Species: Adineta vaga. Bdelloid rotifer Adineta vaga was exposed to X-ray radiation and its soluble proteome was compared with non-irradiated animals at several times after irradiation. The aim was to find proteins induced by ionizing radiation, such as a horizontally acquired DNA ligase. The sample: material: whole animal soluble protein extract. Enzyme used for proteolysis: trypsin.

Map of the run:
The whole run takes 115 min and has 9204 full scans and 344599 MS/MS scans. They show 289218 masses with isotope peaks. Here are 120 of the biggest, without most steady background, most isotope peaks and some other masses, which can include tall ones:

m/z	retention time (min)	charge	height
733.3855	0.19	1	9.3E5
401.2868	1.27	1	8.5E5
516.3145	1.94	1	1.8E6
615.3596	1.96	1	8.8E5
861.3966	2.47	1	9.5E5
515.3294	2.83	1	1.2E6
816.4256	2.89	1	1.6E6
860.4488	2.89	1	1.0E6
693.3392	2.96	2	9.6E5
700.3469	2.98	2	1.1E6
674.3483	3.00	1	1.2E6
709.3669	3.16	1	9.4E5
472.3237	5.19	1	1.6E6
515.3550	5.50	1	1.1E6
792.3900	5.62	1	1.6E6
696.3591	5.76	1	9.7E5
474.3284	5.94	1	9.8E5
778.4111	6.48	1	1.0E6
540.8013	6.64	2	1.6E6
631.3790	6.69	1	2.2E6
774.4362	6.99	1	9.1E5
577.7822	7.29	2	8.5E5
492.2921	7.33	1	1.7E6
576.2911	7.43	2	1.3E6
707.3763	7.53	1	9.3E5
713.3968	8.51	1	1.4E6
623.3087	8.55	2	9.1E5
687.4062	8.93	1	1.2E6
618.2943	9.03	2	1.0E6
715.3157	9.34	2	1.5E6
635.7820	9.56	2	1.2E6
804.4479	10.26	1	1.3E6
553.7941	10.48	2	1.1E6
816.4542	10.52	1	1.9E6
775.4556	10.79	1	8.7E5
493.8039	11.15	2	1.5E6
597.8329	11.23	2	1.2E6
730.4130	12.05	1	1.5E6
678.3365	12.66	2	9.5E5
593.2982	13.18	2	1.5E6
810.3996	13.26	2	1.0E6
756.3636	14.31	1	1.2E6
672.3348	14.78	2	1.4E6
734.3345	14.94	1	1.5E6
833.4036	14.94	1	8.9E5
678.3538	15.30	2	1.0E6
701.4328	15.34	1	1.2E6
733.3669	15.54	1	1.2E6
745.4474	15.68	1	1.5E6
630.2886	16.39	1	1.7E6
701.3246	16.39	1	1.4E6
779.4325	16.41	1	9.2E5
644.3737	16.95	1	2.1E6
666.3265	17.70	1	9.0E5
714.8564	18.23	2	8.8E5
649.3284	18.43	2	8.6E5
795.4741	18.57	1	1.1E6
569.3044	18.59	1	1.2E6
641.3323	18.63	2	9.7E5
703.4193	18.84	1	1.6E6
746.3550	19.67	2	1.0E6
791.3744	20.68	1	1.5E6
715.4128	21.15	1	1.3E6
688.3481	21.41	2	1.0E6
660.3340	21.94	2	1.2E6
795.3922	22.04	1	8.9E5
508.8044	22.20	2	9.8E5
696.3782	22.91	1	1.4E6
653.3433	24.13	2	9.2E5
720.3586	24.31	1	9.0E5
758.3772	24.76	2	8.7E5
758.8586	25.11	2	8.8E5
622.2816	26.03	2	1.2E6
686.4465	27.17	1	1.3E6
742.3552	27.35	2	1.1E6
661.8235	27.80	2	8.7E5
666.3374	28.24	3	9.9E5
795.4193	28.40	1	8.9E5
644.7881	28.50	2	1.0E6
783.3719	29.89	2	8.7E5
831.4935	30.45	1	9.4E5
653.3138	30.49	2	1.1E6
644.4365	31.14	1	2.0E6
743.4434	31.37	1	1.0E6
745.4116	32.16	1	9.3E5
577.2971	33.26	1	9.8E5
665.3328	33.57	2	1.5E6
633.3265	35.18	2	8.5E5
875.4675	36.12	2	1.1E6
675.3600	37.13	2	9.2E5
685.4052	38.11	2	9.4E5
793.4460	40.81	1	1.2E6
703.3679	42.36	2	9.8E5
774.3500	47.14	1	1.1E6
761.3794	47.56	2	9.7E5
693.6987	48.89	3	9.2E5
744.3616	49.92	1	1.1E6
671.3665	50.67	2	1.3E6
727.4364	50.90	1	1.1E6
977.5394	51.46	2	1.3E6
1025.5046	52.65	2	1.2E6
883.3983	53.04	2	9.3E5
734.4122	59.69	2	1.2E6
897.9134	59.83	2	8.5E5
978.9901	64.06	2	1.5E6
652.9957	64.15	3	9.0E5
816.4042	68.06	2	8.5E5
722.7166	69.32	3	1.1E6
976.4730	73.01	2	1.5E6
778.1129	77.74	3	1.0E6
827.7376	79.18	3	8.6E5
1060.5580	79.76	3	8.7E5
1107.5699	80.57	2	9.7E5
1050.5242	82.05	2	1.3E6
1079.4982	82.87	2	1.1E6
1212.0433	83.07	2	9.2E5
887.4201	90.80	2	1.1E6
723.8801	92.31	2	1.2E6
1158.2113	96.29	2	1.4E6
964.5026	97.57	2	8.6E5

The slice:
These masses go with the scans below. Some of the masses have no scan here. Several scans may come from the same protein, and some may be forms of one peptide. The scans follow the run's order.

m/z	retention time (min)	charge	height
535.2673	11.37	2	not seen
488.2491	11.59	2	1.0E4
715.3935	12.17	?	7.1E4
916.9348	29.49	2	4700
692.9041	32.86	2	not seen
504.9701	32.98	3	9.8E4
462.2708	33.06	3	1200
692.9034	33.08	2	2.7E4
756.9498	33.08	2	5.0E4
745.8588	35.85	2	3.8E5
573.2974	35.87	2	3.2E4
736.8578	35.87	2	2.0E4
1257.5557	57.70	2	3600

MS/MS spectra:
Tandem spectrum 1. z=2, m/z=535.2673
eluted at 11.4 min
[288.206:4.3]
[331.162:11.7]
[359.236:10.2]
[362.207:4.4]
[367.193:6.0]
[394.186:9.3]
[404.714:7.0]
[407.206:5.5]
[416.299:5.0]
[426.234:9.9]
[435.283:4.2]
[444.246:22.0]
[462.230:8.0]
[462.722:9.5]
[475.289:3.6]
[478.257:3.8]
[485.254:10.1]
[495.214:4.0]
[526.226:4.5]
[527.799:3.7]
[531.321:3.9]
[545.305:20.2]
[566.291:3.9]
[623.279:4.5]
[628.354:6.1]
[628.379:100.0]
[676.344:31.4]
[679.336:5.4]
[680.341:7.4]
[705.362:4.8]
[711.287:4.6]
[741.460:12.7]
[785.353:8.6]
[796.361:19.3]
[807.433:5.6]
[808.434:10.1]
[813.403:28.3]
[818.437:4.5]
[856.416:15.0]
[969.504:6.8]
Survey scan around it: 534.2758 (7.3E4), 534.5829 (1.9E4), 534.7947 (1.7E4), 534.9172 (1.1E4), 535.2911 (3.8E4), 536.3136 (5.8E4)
Interpreted peaks:
- 676.344: y6+
- 813.403: y7+
- 545.305: y5+
- 359.236: y3+
- 462.722: y8-NH3++
- 394.186: b4+
- 462.230: y8-H2O++
- 407.206: y7++
- 711.287: b7+
- 288.206: y2+
Interpretation: GAQHMADALR
Conf.: 99%

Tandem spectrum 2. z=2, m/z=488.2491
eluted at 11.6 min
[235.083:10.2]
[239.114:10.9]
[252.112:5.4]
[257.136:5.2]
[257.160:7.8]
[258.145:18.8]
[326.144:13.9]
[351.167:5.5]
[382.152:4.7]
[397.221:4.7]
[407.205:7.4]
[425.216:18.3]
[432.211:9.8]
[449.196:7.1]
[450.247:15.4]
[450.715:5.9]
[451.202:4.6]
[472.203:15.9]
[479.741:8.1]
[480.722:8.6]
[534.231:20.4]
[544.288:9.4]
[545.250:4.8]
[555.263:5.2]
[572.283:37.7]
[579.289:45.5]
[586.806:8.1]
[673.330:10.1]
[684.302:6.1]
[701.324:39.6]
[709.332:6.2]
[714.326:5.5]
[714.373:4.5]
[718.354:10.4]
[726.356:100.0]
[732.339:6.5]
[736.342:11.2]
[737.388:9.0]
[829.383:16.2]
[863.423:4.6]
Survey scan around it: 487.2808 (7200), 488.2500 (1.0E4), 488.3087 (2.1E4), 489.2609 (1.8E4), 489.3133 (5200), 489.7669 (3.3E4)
Interpreted peaks: no assignments
Interpretation: none found

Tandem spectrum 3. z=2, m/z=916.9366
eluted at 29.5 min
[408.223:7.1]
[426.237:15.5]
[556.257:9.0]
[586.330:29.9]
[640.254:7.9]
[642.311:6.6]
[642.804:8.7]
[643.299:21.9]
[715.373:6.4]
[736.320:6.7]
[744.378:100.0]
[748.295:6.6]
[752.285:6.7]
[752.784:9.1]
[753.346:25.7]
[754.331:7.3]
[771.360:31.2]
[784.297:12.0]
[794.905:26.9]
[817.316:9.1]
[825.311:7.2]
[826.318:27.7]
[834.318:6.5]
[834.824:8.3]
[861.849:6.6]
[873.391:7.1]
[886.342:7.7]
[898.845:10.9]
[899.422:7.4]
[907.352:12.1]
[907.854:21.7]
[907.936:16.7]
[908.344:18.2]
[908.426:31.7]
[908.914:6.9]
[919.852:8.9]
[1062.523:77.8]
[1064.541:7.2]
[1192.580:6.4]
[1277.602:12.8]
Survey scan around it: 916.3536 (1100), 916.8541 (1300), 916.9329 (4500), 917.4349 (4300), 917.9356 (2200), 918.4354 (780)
Interpreted peaks:
- 744.378: y12++
- 1062.523: y8+
- 908.426: precursor-NH3++
- 771.360: b7+
- 586.330: y4+
- 794.905: y13++
- 753.346: b7-H2O+
- 643.299: b6+
- 907.936: precursor-H2O++
- 426.237: internal PISQ
- 1277.602: y10+
- 556.257: b5+
- 754.331: b7-NH3+
- 715.373: y5+
Interpretation: DETPISQPYSEPK[+57.0215]ER
Conf.: 65%
Alternatives: something else (35%)

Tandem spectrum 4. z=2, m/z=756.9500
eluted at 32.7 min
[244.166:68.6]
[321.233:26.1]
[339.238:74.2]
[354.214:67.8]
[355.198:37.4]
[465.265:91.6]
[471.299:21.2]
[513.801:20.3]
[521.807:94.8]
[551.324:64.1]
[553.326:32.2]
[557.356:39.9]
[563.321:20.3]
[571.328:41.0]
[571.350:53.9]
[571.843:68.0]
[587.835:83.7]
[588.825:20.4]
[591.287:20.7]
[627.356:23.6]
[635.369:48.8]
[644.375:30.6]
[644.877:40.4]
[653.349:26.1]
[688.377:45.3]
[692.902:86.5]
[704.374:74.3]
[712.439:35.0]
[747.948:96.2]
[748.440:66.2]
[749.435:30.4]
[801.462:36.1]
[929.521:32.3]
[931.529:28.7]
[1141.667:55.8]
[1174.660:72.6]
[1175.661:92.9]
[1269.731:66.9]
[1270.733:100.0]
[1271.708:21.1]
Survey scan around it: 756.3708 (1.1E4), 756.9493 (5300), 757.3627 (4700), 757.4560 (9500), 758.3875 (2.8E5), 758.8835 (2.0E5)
Interpreted peaks:
- 1270.733: y11-NH3+
- 747.948: precursor-H2O++
- 521.807: b9++
- 1175.661: y10+ isotope
- 465.265: b8++
- 692.902: y12++
- 587.835: y10++
- 704.374: internal PDHIQI
- 339.238: b3+
- 1174.660: y10+
- 244.166: y2+
- 354.214: y3-H2O+
- 1269.731: b11+
- 748.440: precursor-NH3++
- 551.324: b5+
- 1141.667: b10+
- 635.369: b11++
- 688.377: b6+
- 644.877: y11++ isotope
- 355.198: y3-NH3+
- 801.462: b7+
- 712.439: y6+
- 929.521: b8+
- 644.375: y11++
- 321.233: b3-H2O+
- 471.299: y4+
- 591.287: internal PDHIQ
Interpretation: KPLPDHIQIVQPK
Conf.: 99%

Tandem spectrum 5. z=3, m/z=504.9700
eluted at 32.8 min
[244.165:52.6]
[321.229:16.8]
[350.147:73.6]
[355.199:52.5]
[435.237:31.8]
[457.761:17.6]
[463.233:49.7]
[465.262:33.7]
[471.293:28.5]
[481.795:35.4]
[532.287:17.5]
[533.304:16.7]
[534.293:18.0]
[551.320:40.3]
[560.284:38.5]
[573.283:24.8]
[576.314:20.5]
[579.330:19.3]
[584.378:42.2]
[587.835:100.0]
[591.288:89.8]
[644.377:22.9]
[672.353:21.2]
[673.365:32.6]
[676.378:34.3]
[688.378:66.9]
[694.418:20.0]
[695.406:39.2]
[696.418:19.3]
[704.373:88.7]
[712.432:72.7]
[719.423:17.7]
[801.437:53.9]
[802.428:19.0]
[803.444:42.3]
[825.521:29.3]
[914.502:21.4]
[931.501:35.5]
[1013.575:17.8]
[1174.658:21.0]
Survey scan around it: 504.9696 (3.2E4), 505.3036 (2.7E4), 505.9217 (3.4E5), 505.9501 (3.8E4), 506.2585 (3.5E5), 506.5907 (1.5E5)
Same neutral mass as scan 4, at another charge and at about the same time. The peaks in common include scan 4's b6+, b8++, y2+, y4+, y6+, y10+, y10++ and y11++.
Interpreted peaks:
- 587.835: y10++
- 591.288: internal PDHIQ
- 704.373: internal PDHIQI
- 350.147: internal PDH
- 712.432: y6+
- 688.378: b6+
- 244.165: y2+
- 355.199: y3-NH3+
- 463.233: internal LPDH
- 584.378: y5+
- 551.320: b5+
- 695.406: y6-NH3+
- 560.284: internal PLPDH
- 481.795: y8++
- 465.262: b8++
- 673.365: internal PLPDHI
- 825.521: y7+
- 471.293: y4+
- 644.377: y11++
- 1174.658: y10+
- 534.293: b5-NH3+
- 321.229: b3-H2O+
- 533.304: b5-H2O+
Interpretation: KPLPDHIQIVQPK
Conf.: 99%

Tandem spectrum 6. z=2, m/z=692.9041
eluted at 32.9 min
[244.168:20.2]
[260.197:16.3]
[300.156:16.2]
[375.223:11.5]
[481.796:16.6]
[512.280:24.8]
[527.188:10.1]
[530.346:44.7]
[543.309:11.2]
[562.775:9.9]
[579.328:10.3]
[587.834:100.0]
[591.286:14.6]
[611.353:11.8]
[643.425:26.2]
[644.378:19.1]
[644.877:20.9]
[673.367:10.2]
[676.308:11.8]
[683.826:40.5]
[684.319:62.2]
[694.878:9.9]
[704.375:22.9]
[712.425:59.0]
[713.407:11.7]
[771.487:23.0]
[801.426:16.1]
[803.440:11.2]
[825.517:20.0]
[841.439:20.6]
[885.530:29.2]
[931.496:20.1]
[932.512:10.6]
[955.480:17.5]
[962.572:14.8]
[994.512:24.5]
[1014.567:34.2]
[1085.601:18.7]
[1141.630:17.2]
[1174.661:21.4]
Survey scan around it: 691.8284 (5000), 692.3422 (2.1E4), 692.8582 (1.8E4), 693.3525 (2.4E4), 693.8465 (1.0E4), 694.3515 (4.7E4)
Against scan 4, this peptide measures about 128.09 Da lighter. The peaks in common include scan 4's y2+, y6+, y10+, y10++ and y11++. Shifted by that mass: that scan's b7+ to 673.367 (b6+ here), b8+ to 801.426 (b7+ here), b11+ to 1141.630 (b10+ here).
Interpreted peaks:
- 587.834: y10++
- 712.425: y6+
- 704.375: internal PDHIQI
- 1174.661: y10+
- 644.877: y11++ isotope
- 244.168: y2+
- 825.517: y7+
- 644.378: y11++
- 1141.630: b10+
- 481.796: y8++
- 801.426: b7+
- 962.572: y8+
- 591.286: internal PDHIQ
- 579.328: y10-NH3++
- 673.367: b6+
Interpretation: PLPDHIQIVQPK
Conf.: 99%

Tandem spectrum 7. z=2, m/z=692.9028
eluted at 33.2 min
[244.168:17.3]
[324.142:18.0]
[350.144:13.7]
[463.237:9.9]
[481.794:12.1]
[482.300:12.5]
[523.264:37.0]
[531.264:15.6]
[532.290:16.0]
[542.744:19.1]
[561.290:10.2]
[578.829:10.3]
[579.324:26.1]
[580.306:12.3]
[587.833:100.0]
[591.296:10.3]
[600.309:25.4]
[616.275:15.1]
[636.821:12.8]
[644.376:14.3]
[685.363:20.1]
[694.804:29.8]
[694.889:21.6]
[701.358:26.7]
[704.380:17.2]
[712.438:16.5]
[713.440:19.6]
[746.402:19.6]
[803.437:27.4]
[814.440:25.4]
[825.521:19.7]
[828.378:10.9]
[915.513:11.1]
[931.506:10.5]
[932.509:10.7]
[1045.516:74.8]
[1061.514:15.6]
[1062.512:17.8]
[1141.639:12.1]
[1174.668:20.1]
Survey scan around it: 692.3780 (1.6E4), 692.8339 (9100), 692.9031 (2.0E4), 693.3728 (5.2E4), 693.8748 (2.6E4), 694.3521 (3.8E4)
Same precursor as scan 6 and at about the same time. Shared peaks include that scan's b10+, y2+, y6+, y7+, y8++, y10+, y10++ and y11++.
Interpreted peaks:
- 587.833: y10++
- 579.324: y10-NH3++
- 1174.668: y10+
- 825.521: y7+
- 244.168: y2+
- 712.438: y6+
- 644.376: y11++
- 350.144: internal PDH
- 482.300: y8++ isotope
- 481.794: y8++
- 1141.639: b10+
- 578.829: y10-H2O++
Interpretation: PLPDHIQIVQPK
Conf.: 99%

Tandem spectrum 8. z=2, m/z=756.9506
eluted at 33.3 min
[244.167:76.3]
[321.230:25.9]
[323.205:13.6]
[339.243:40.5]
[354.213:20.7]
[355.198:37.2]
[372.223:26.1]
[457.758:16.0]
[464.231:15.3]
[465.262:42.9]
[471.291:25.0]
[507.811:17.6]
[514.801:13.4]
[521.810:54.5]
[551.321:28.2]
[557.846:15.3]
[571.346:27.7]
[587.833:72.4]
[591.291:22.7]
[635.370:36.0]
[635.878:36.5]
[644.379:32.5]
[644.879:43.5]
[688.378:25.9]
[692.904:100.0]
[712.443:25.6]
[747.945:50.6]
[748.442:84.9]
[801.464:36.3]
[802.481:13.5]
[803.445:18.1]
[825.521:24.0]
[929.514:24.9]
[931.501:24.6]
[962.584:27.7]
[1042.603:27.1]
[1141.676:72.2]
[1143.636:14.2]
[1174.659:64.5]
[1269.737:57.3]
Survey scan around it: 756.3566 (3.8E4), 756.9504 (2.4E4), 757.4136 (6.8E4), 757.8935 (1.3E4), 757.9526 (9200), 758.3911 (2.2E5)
Same precursor as scan 4. Recurring here: that scan's b11++, y2+, y4+, y6+, y10+, y10++, y11++ and y12++.
Interpreted peaks:
- 692.904: y12++
- 748.442: precursor-NH3++
- 244.167: y2+
- 587.833: y10++
- 1141.676: b10+
- 1174.659: y10+
- 1269.737: b11+
- 521.810: b9++
- 747.945: precursor-H2O++
- 644.879: y11++ isotope
- 465.262: b8++
- 339.243: b3+
- 355.198: y3-NH3+
- 635.878: b11++ isotope
- 801.464: b7+
- 635.370: b11++
- 644.379: y11++
- 551.321: b5+
- 571.346: b10++
- 962.584: y8+
- 1042.603: b9+
- 372.223: y3+
- 321.230: b3-H2O+
- 688.378: b6+
- 712.443: y6+
- 471.291: y4+
- 929.514: b8+
- 825.521: y7+
- 591.291: internal PDHIQ
- 354.213: y3-H2O+
Interpretation: KPLPDHIQIVQPK
Conf.: 99%

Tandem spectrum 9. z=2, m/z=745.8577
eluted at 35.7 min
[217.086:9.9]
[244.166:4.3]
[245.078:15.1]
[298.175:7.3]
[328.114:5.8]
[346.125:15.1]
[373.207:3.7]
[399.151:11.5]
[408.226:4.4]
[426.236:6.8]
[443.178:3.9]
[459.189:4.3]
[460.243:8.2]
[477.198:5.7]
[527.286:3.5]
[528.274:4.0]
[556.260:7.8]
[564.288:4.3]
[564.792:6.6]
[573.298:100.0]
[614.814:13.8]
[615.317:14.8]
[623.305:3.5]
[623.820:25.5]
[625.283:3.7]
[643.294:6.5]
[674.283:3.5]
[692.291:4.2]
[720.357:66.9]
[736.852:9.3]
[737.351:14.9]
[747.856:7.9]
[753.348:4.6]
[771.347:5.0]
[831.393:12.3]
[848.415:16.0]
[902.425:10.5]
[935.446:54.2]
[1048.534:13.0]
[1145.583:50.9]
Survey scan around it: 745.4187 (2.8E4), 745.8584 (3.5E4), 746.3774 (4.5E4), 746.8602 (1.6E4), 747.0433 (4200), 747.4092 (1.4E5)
Interpreted peaks:
- 573.298: y10++
- 720.357: y6+
- 935.446: y8+
- 1145.583: y10+
- 623.820: y11++
- 848.415: y7+
- 346.125: b3+
- 245.078: b2+
- 737.351: precursor-NH3++
- 615.317: y11-H2O++ isotope
- 614.814: y11-H2O++
- 1048.534: y9+
- 831.393: y7-NH3+
- 217.086: a2+
- 736.852: precursor-H2O++
- 460.243: y4+
- 556.260: b5+
- 298.175: internal PIS
- 426.236: internal PISQ
- 643.294: b6+
- 328.114: b3-H2O+
- 477.198: internal PYSE
- 771.347: b7+
- 753.348: b7-H2O+
- 564.288: y10-H2O++
- 244.166: y2+
- 443.178: b4+
- 625.283: b6-H2O+
- 373.207: y3+
- 623.305: y5+
Interpretation: DETPISQPYSEPK
Conf.: 99%

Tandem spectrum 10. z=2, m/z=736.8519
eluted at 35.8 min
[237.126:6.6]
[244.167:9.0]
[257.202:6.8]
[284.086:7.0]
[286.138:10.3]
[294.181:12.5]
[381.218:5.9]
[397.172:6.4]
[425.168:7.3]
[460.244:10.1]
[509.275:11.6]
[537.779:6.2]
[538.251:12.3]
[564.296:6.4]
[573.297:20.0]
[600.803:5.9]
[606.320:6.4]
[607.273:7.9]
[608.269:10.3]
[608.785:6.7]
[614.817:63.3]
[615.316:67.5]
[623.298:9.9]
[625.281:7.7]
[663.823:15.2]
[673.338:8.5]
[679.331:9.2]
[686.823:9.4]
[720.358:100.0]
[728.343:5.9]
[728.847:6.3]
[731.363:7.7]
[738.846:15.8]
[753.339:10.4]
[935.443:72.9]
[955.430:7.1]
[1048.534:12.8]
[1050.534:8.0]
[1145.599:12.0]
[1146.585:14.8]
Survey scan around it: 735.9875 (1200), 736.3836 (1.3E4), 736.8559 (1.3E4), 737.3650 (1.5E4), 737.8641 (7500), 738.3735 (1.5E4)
Against scan 9, the neutral mass is about 18.01 Da lighter. Shared peaks include scan 9's y2+, y4+, y5+, y6+, y8+, y9+, y10+ and y10++. Shifted by that mass, divided by the ion's charge: scan 9's b4+ to 425.168, b5+ to 538.251, b6+ to 625.281, b7+ to 753.339, y11++ to 614.817.
Interpreted peaks:
- 720.358: y6+
- 935.443: y8+
- 615.316: y11++ isotope
- 614.817: y11++
- 573.297: y10++
- 1048.534: y9+
- 294.181: internal T[-18.0106]PI
- 538.251: b5+
- 1145.599: y10+
- 753.339: b7+
- 460.244: y4+
- 623.298: y5+
- 679.331: y12++
- 244.167: y2+
- 607.273: b6-H2O+
- 625.281: b6+
- 425.168: b4+
- 564.296: y10-H2O++
- 397.172: a4+
- 728.847: precursor-NH3++ isotope
- 728.343: precursor-NH3++
Interpretation: DET[-18.0106]PISQPYSEPK
Conf.: 80%
Alternatives: something else (20%)

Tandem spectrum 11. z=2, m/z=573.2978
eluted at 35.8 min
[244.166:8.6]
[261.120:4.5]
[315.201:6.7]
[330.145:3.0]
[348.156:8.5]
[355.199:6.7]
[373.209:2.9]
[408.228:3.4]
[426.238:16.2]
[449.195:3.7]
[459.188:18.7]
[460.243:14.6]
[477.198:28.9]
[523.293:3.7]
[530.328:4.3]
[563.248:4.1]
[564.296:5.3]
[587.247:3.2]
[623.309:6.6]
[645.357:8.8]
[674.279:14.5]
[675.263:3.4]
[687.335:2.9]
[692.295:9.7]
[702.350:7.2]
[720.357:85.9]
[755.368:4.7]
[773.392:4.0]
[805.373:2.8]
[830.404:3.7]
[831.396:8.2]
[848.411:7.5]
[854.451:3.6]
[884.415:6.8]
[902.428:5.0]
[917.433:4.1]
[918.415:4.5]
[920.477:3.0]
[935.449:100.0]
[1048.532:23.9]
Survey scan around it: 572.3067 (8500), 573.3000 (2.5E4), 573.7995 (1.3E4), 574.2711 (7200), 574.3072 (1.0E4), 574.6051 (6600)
Compared with scan 9, this peptide measures about 345.12 Da lighter. The two peak together, so the shorter may have broken off the longer in the ion source. Shared peaks include scan 9's y2+, y3+, y4+, y5+, y6+, y7+, y8+ and y9+. Shifted by that mass: scan 9's b7+ to 426.238 (b4+ here).
Interpreted peaks:
- 935.449: y8+
- 720.357: y6+
- 477.198: internal PYSE
- 1048.532: y9+
- 426.238: b4+
- 460.243: y4+
- 244.166: y2+
- 348.156: internal PYS
- 831.396: y7-NH3+
- 848.411: y7+
- 702.350: y6-H2O+
- 884.415: b8-H2O+
- 355.199: y3-H2O+
- 623.309: y5+
- 564.296: precursor-H2O++
- 902.428: b8+
- 755.368: b7-H2O+
- 918.415: y8-NH3+
- 917.433: y8-H2O+
- 773.392: b7+
- 830.404: y7-H2O+
- 523.293: b5+
- 408.228: b4-H2O+
- 330.145: internal PYS-H2O
- 373.209: y3+
Interpretation: PISQPYSEPK
Conf.: 99%

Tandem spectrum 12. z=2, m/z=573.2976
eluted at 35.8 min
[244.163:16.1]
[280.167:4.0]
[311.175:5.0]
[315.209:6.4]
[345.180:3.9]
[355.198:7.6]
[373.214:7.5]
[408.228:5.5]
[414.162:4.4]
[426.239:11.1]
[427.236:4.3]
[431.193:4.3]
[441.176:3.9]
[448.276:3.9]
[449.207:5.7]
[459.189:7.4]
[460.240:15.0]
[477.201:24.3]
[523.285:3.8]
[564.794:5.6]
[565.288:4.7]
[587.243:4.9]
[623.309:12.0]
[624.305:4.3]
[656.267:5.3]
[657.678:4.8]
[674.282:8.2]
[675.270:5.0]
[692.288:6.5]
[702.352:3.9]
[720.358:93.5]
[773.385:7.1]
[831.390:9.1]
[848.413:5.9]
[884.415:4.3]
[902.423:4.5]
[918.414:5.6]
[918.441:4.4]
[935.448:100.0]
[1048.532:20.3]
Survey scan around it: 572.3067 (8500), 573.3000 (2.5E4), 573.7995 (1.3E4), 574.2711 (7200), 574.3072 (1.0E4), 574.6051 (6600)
Same precursor as scan 11 and at about the same time. Recurring here: that scan's y2+, y3+, y4+, y5+, y6+, y7+, y8+ and y9+.
Interpreted peaks:
- 935.448: y8+
- 720.358: y6+
- 477.201: internal PYSE
- 1048.532: y9+
- 244.163: y2+
- 460.240: y4+
- 623.309: y5+
- 426.239: b4+
- 831.390: y7-NH3+
- 355.198: y3-H2O+
- 373.214: y3+
- 773.385: b7+
- 848.413: y7+
- 918.414: y8-NH3+
- 408.228: b4-H2O+
- 902.423: b8+
- 884.415: b8-H2O+
- 280.167: b3-H2O+
- 702.352: y6-H2O+
- 523.285: b5+
Interpretation: PISQPYSEPK
Conf.: 99%

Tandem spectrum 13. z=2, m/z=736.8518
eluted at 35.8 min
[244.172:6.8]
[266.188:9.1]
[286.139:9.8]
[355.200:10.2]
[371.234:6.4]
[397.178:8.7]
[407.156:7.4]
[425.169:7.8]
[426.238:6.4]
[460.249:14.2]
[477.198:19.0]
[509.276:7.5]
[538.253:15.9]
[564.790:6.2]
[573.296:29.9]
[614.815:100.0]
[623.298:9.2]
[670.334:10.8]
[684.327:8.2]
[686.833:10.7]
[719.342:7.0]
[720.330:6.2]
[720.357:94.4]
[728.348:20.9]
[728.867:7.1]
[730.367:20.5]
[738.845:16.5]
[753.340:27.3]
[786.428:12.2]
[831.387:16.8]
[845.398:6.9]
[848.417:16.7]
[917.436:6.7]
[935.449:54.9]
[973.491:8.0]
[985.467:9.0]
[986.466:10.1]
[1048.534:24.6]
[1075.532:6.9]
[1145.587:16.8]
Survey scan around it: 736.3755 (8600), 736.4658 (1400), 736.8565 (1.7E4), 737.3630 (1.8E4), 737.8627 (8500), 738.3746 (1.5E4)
Compared with scan 9, this peptide measures about 18.01 Da lighter. The peaks in common include scan 9's y6+, y7+, y8+, y9+, y10+ and y10++. Moved by the same mass, divided by the ion's charge: that scan's b4+ to 425.169, b5+ to 538.253, b7+ to 753.340, y11++ to 614.815.
Interpreted peaks:
- 614.815: y11++
- 720.357: y6+
- 935.449: y8+
- 573.296: y10++
- 753.340: b7+
- 1048.534: y9+
- 477.198: internal PYSE
- 831.387: y7-NH3+
- 1145.587: y10+
- 848.417: y7+
- 538.253: b5+
- 670.334: y12-H2O++
- 355.200: y3-H2O+
- 425.169: b4+
- 407.156: b4-H2O+
- 917.436: y8-H2O+
- 426.238: internal PISQ
Interpretation: DET[-18.0106]PISQPYSEPK
Conf.: 80%
Alternatives: something else (20%)

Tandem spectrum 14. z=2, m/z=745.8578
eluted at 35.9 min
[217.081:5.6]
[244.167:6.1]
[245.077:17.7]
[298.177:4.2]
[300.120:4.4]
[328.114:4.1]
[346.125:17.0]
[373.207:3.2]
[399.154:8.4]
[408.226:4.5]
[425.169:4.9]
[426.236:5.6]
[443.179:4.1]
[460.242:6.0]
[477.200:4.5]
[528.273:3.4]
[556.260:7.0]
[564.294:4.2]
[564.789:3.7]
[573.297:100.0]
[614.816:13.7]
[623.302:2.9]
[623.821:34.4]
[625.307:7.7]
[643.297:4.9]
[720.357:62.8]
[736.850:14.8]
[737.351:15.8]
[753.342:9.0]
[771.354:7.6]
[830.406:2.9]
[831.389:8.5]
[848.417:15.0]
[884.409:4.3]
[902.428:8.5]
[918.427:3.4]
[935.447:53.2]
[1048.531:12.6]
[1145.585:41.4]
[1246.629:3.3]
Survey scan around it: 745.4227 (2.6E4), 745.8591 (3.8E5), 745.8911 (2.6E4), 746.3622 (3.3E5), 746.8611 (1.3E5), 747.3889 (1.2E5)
The same precursor as scan 9 and at about the same time. The peaks in common include that scan's y5+, y6+, y7+, y8+, y9+, y10+, y10++ and y11++.
Interpreted peaks:
- 573.297: y10++
- 720.357: y6+
- 935.447: y8+
- 1145.585: y10+
- 623.821: y11++
- 245.077: b2+
- 346.125: b3+
- 737.351: precursor-H2O++ isotope
- 848.417: y7+
- 736.850: precursor-H2O++
- 614.816: y11-H2O++
- 1048.531: y9+
- 753.342: b7-H2O+
- 831.389: y7-NH3+
- 771.354: b7+
- 556.260: b5+
- 244.167: y2+
- 460.242: y4+
- 217.081: a2+
- 426.236: internal PISQ
- 643.297: b6+
- 425.169: b4-H2O+
- 477.200: internal PYSE
- 298.177: internal PIS
- 564.294: y10-H2O++
- 443.179: b4+
- 328.114: b3-H2O+
- 564.789: y10-NH3++
- 918.427: y8-NH3+
- 1246.629: y11+
- 373.207: y3+
- 830.406: y7-H2O+
- 623.302: y5+
Interpretation: DETPISQPYSEPK
Conf.: 99%

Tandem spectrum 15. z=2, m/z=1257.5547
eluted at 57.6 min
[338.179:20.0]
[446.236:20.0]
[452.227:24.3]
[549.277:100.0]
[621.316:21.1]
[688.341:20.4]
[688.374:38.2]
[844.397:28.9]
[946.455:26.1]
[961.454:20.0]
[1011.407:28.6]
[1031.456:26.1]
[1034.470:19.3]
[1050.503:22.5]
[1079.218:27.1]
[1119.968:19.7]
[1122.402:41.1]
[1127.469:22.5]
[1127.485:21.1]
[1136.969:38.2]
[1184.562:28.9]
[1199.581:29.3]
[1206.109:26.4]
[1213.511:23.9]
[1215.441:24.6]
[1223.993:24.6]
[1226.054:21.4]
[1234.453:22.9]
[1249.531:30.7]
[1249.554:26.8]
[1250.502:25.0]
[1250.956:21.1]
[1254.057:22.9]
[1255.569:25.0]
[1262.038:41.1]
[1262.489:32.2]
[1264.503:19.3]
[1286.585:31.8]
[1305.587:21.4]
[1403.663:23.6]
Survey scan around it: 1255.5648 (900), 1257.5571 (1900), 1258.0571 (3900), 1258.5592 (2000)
Interpreted peaks: no assignments
Interpretation: unassigned

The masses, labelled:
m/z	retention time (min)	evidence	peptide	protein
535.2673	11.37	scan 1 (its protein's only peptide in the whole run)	GAQHMADALR	F-box domain-containing protein (A0A813M9B3) (rests on one peptide)
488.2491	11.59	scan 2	unlabelled	-
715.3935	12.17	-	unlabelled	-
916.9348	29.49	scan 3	DETPISQPYSEPK[+57.0215]ER (uncertain)	40S ribosomal protein S3 (A0A815FZL2), if the peptide is right
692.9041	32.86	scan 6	PLPDHIQIVQPK	40S ribosomal protein S3 (A0A815FZL2)
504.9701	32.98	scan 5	KPLPDHIQIVQPK	40S ribosomal protein S3 (A0A815FZL2)
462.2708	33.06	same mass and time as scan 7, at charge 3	PLPDHIQIVQPK	40S ribosomal protein S3 (A0A815FZL2)
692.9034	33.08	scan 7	PLPDHIQIVQPK	40S ribosomal protein S3 (A0A815FZL2)
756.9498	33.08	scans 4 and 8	KPLPDHIQIVQPK	40S ribosomal protein S3 (A0A815FZL2)
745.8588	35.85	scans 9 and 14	DETPISQPYSEPK	40S ribosomal protein S3 (A0A815FZL2)
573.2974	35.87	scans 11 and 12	PISQPYSEPK	40S ribosomal protein S3 (A0A815FZL2)
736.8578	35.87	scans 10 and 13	DET[-18.0106]PISQPYSEPK (uncertain)	40S ribosomal protein S3 (A0A815FZL2), if the peptide is right
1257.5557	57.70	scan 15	unlabelled	-

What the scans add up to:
- Scans 4, 5, 6, 7, 8, 9, 11, 12 and 14: 4 peptides of 40S ribosomal protein S3 (BJG266_LOCUS16992, A0A815FZL2, Adineta steineri). These scans cover residues 204-229 of its 274 residues. Scans 3, 10 and 13 may belong here too.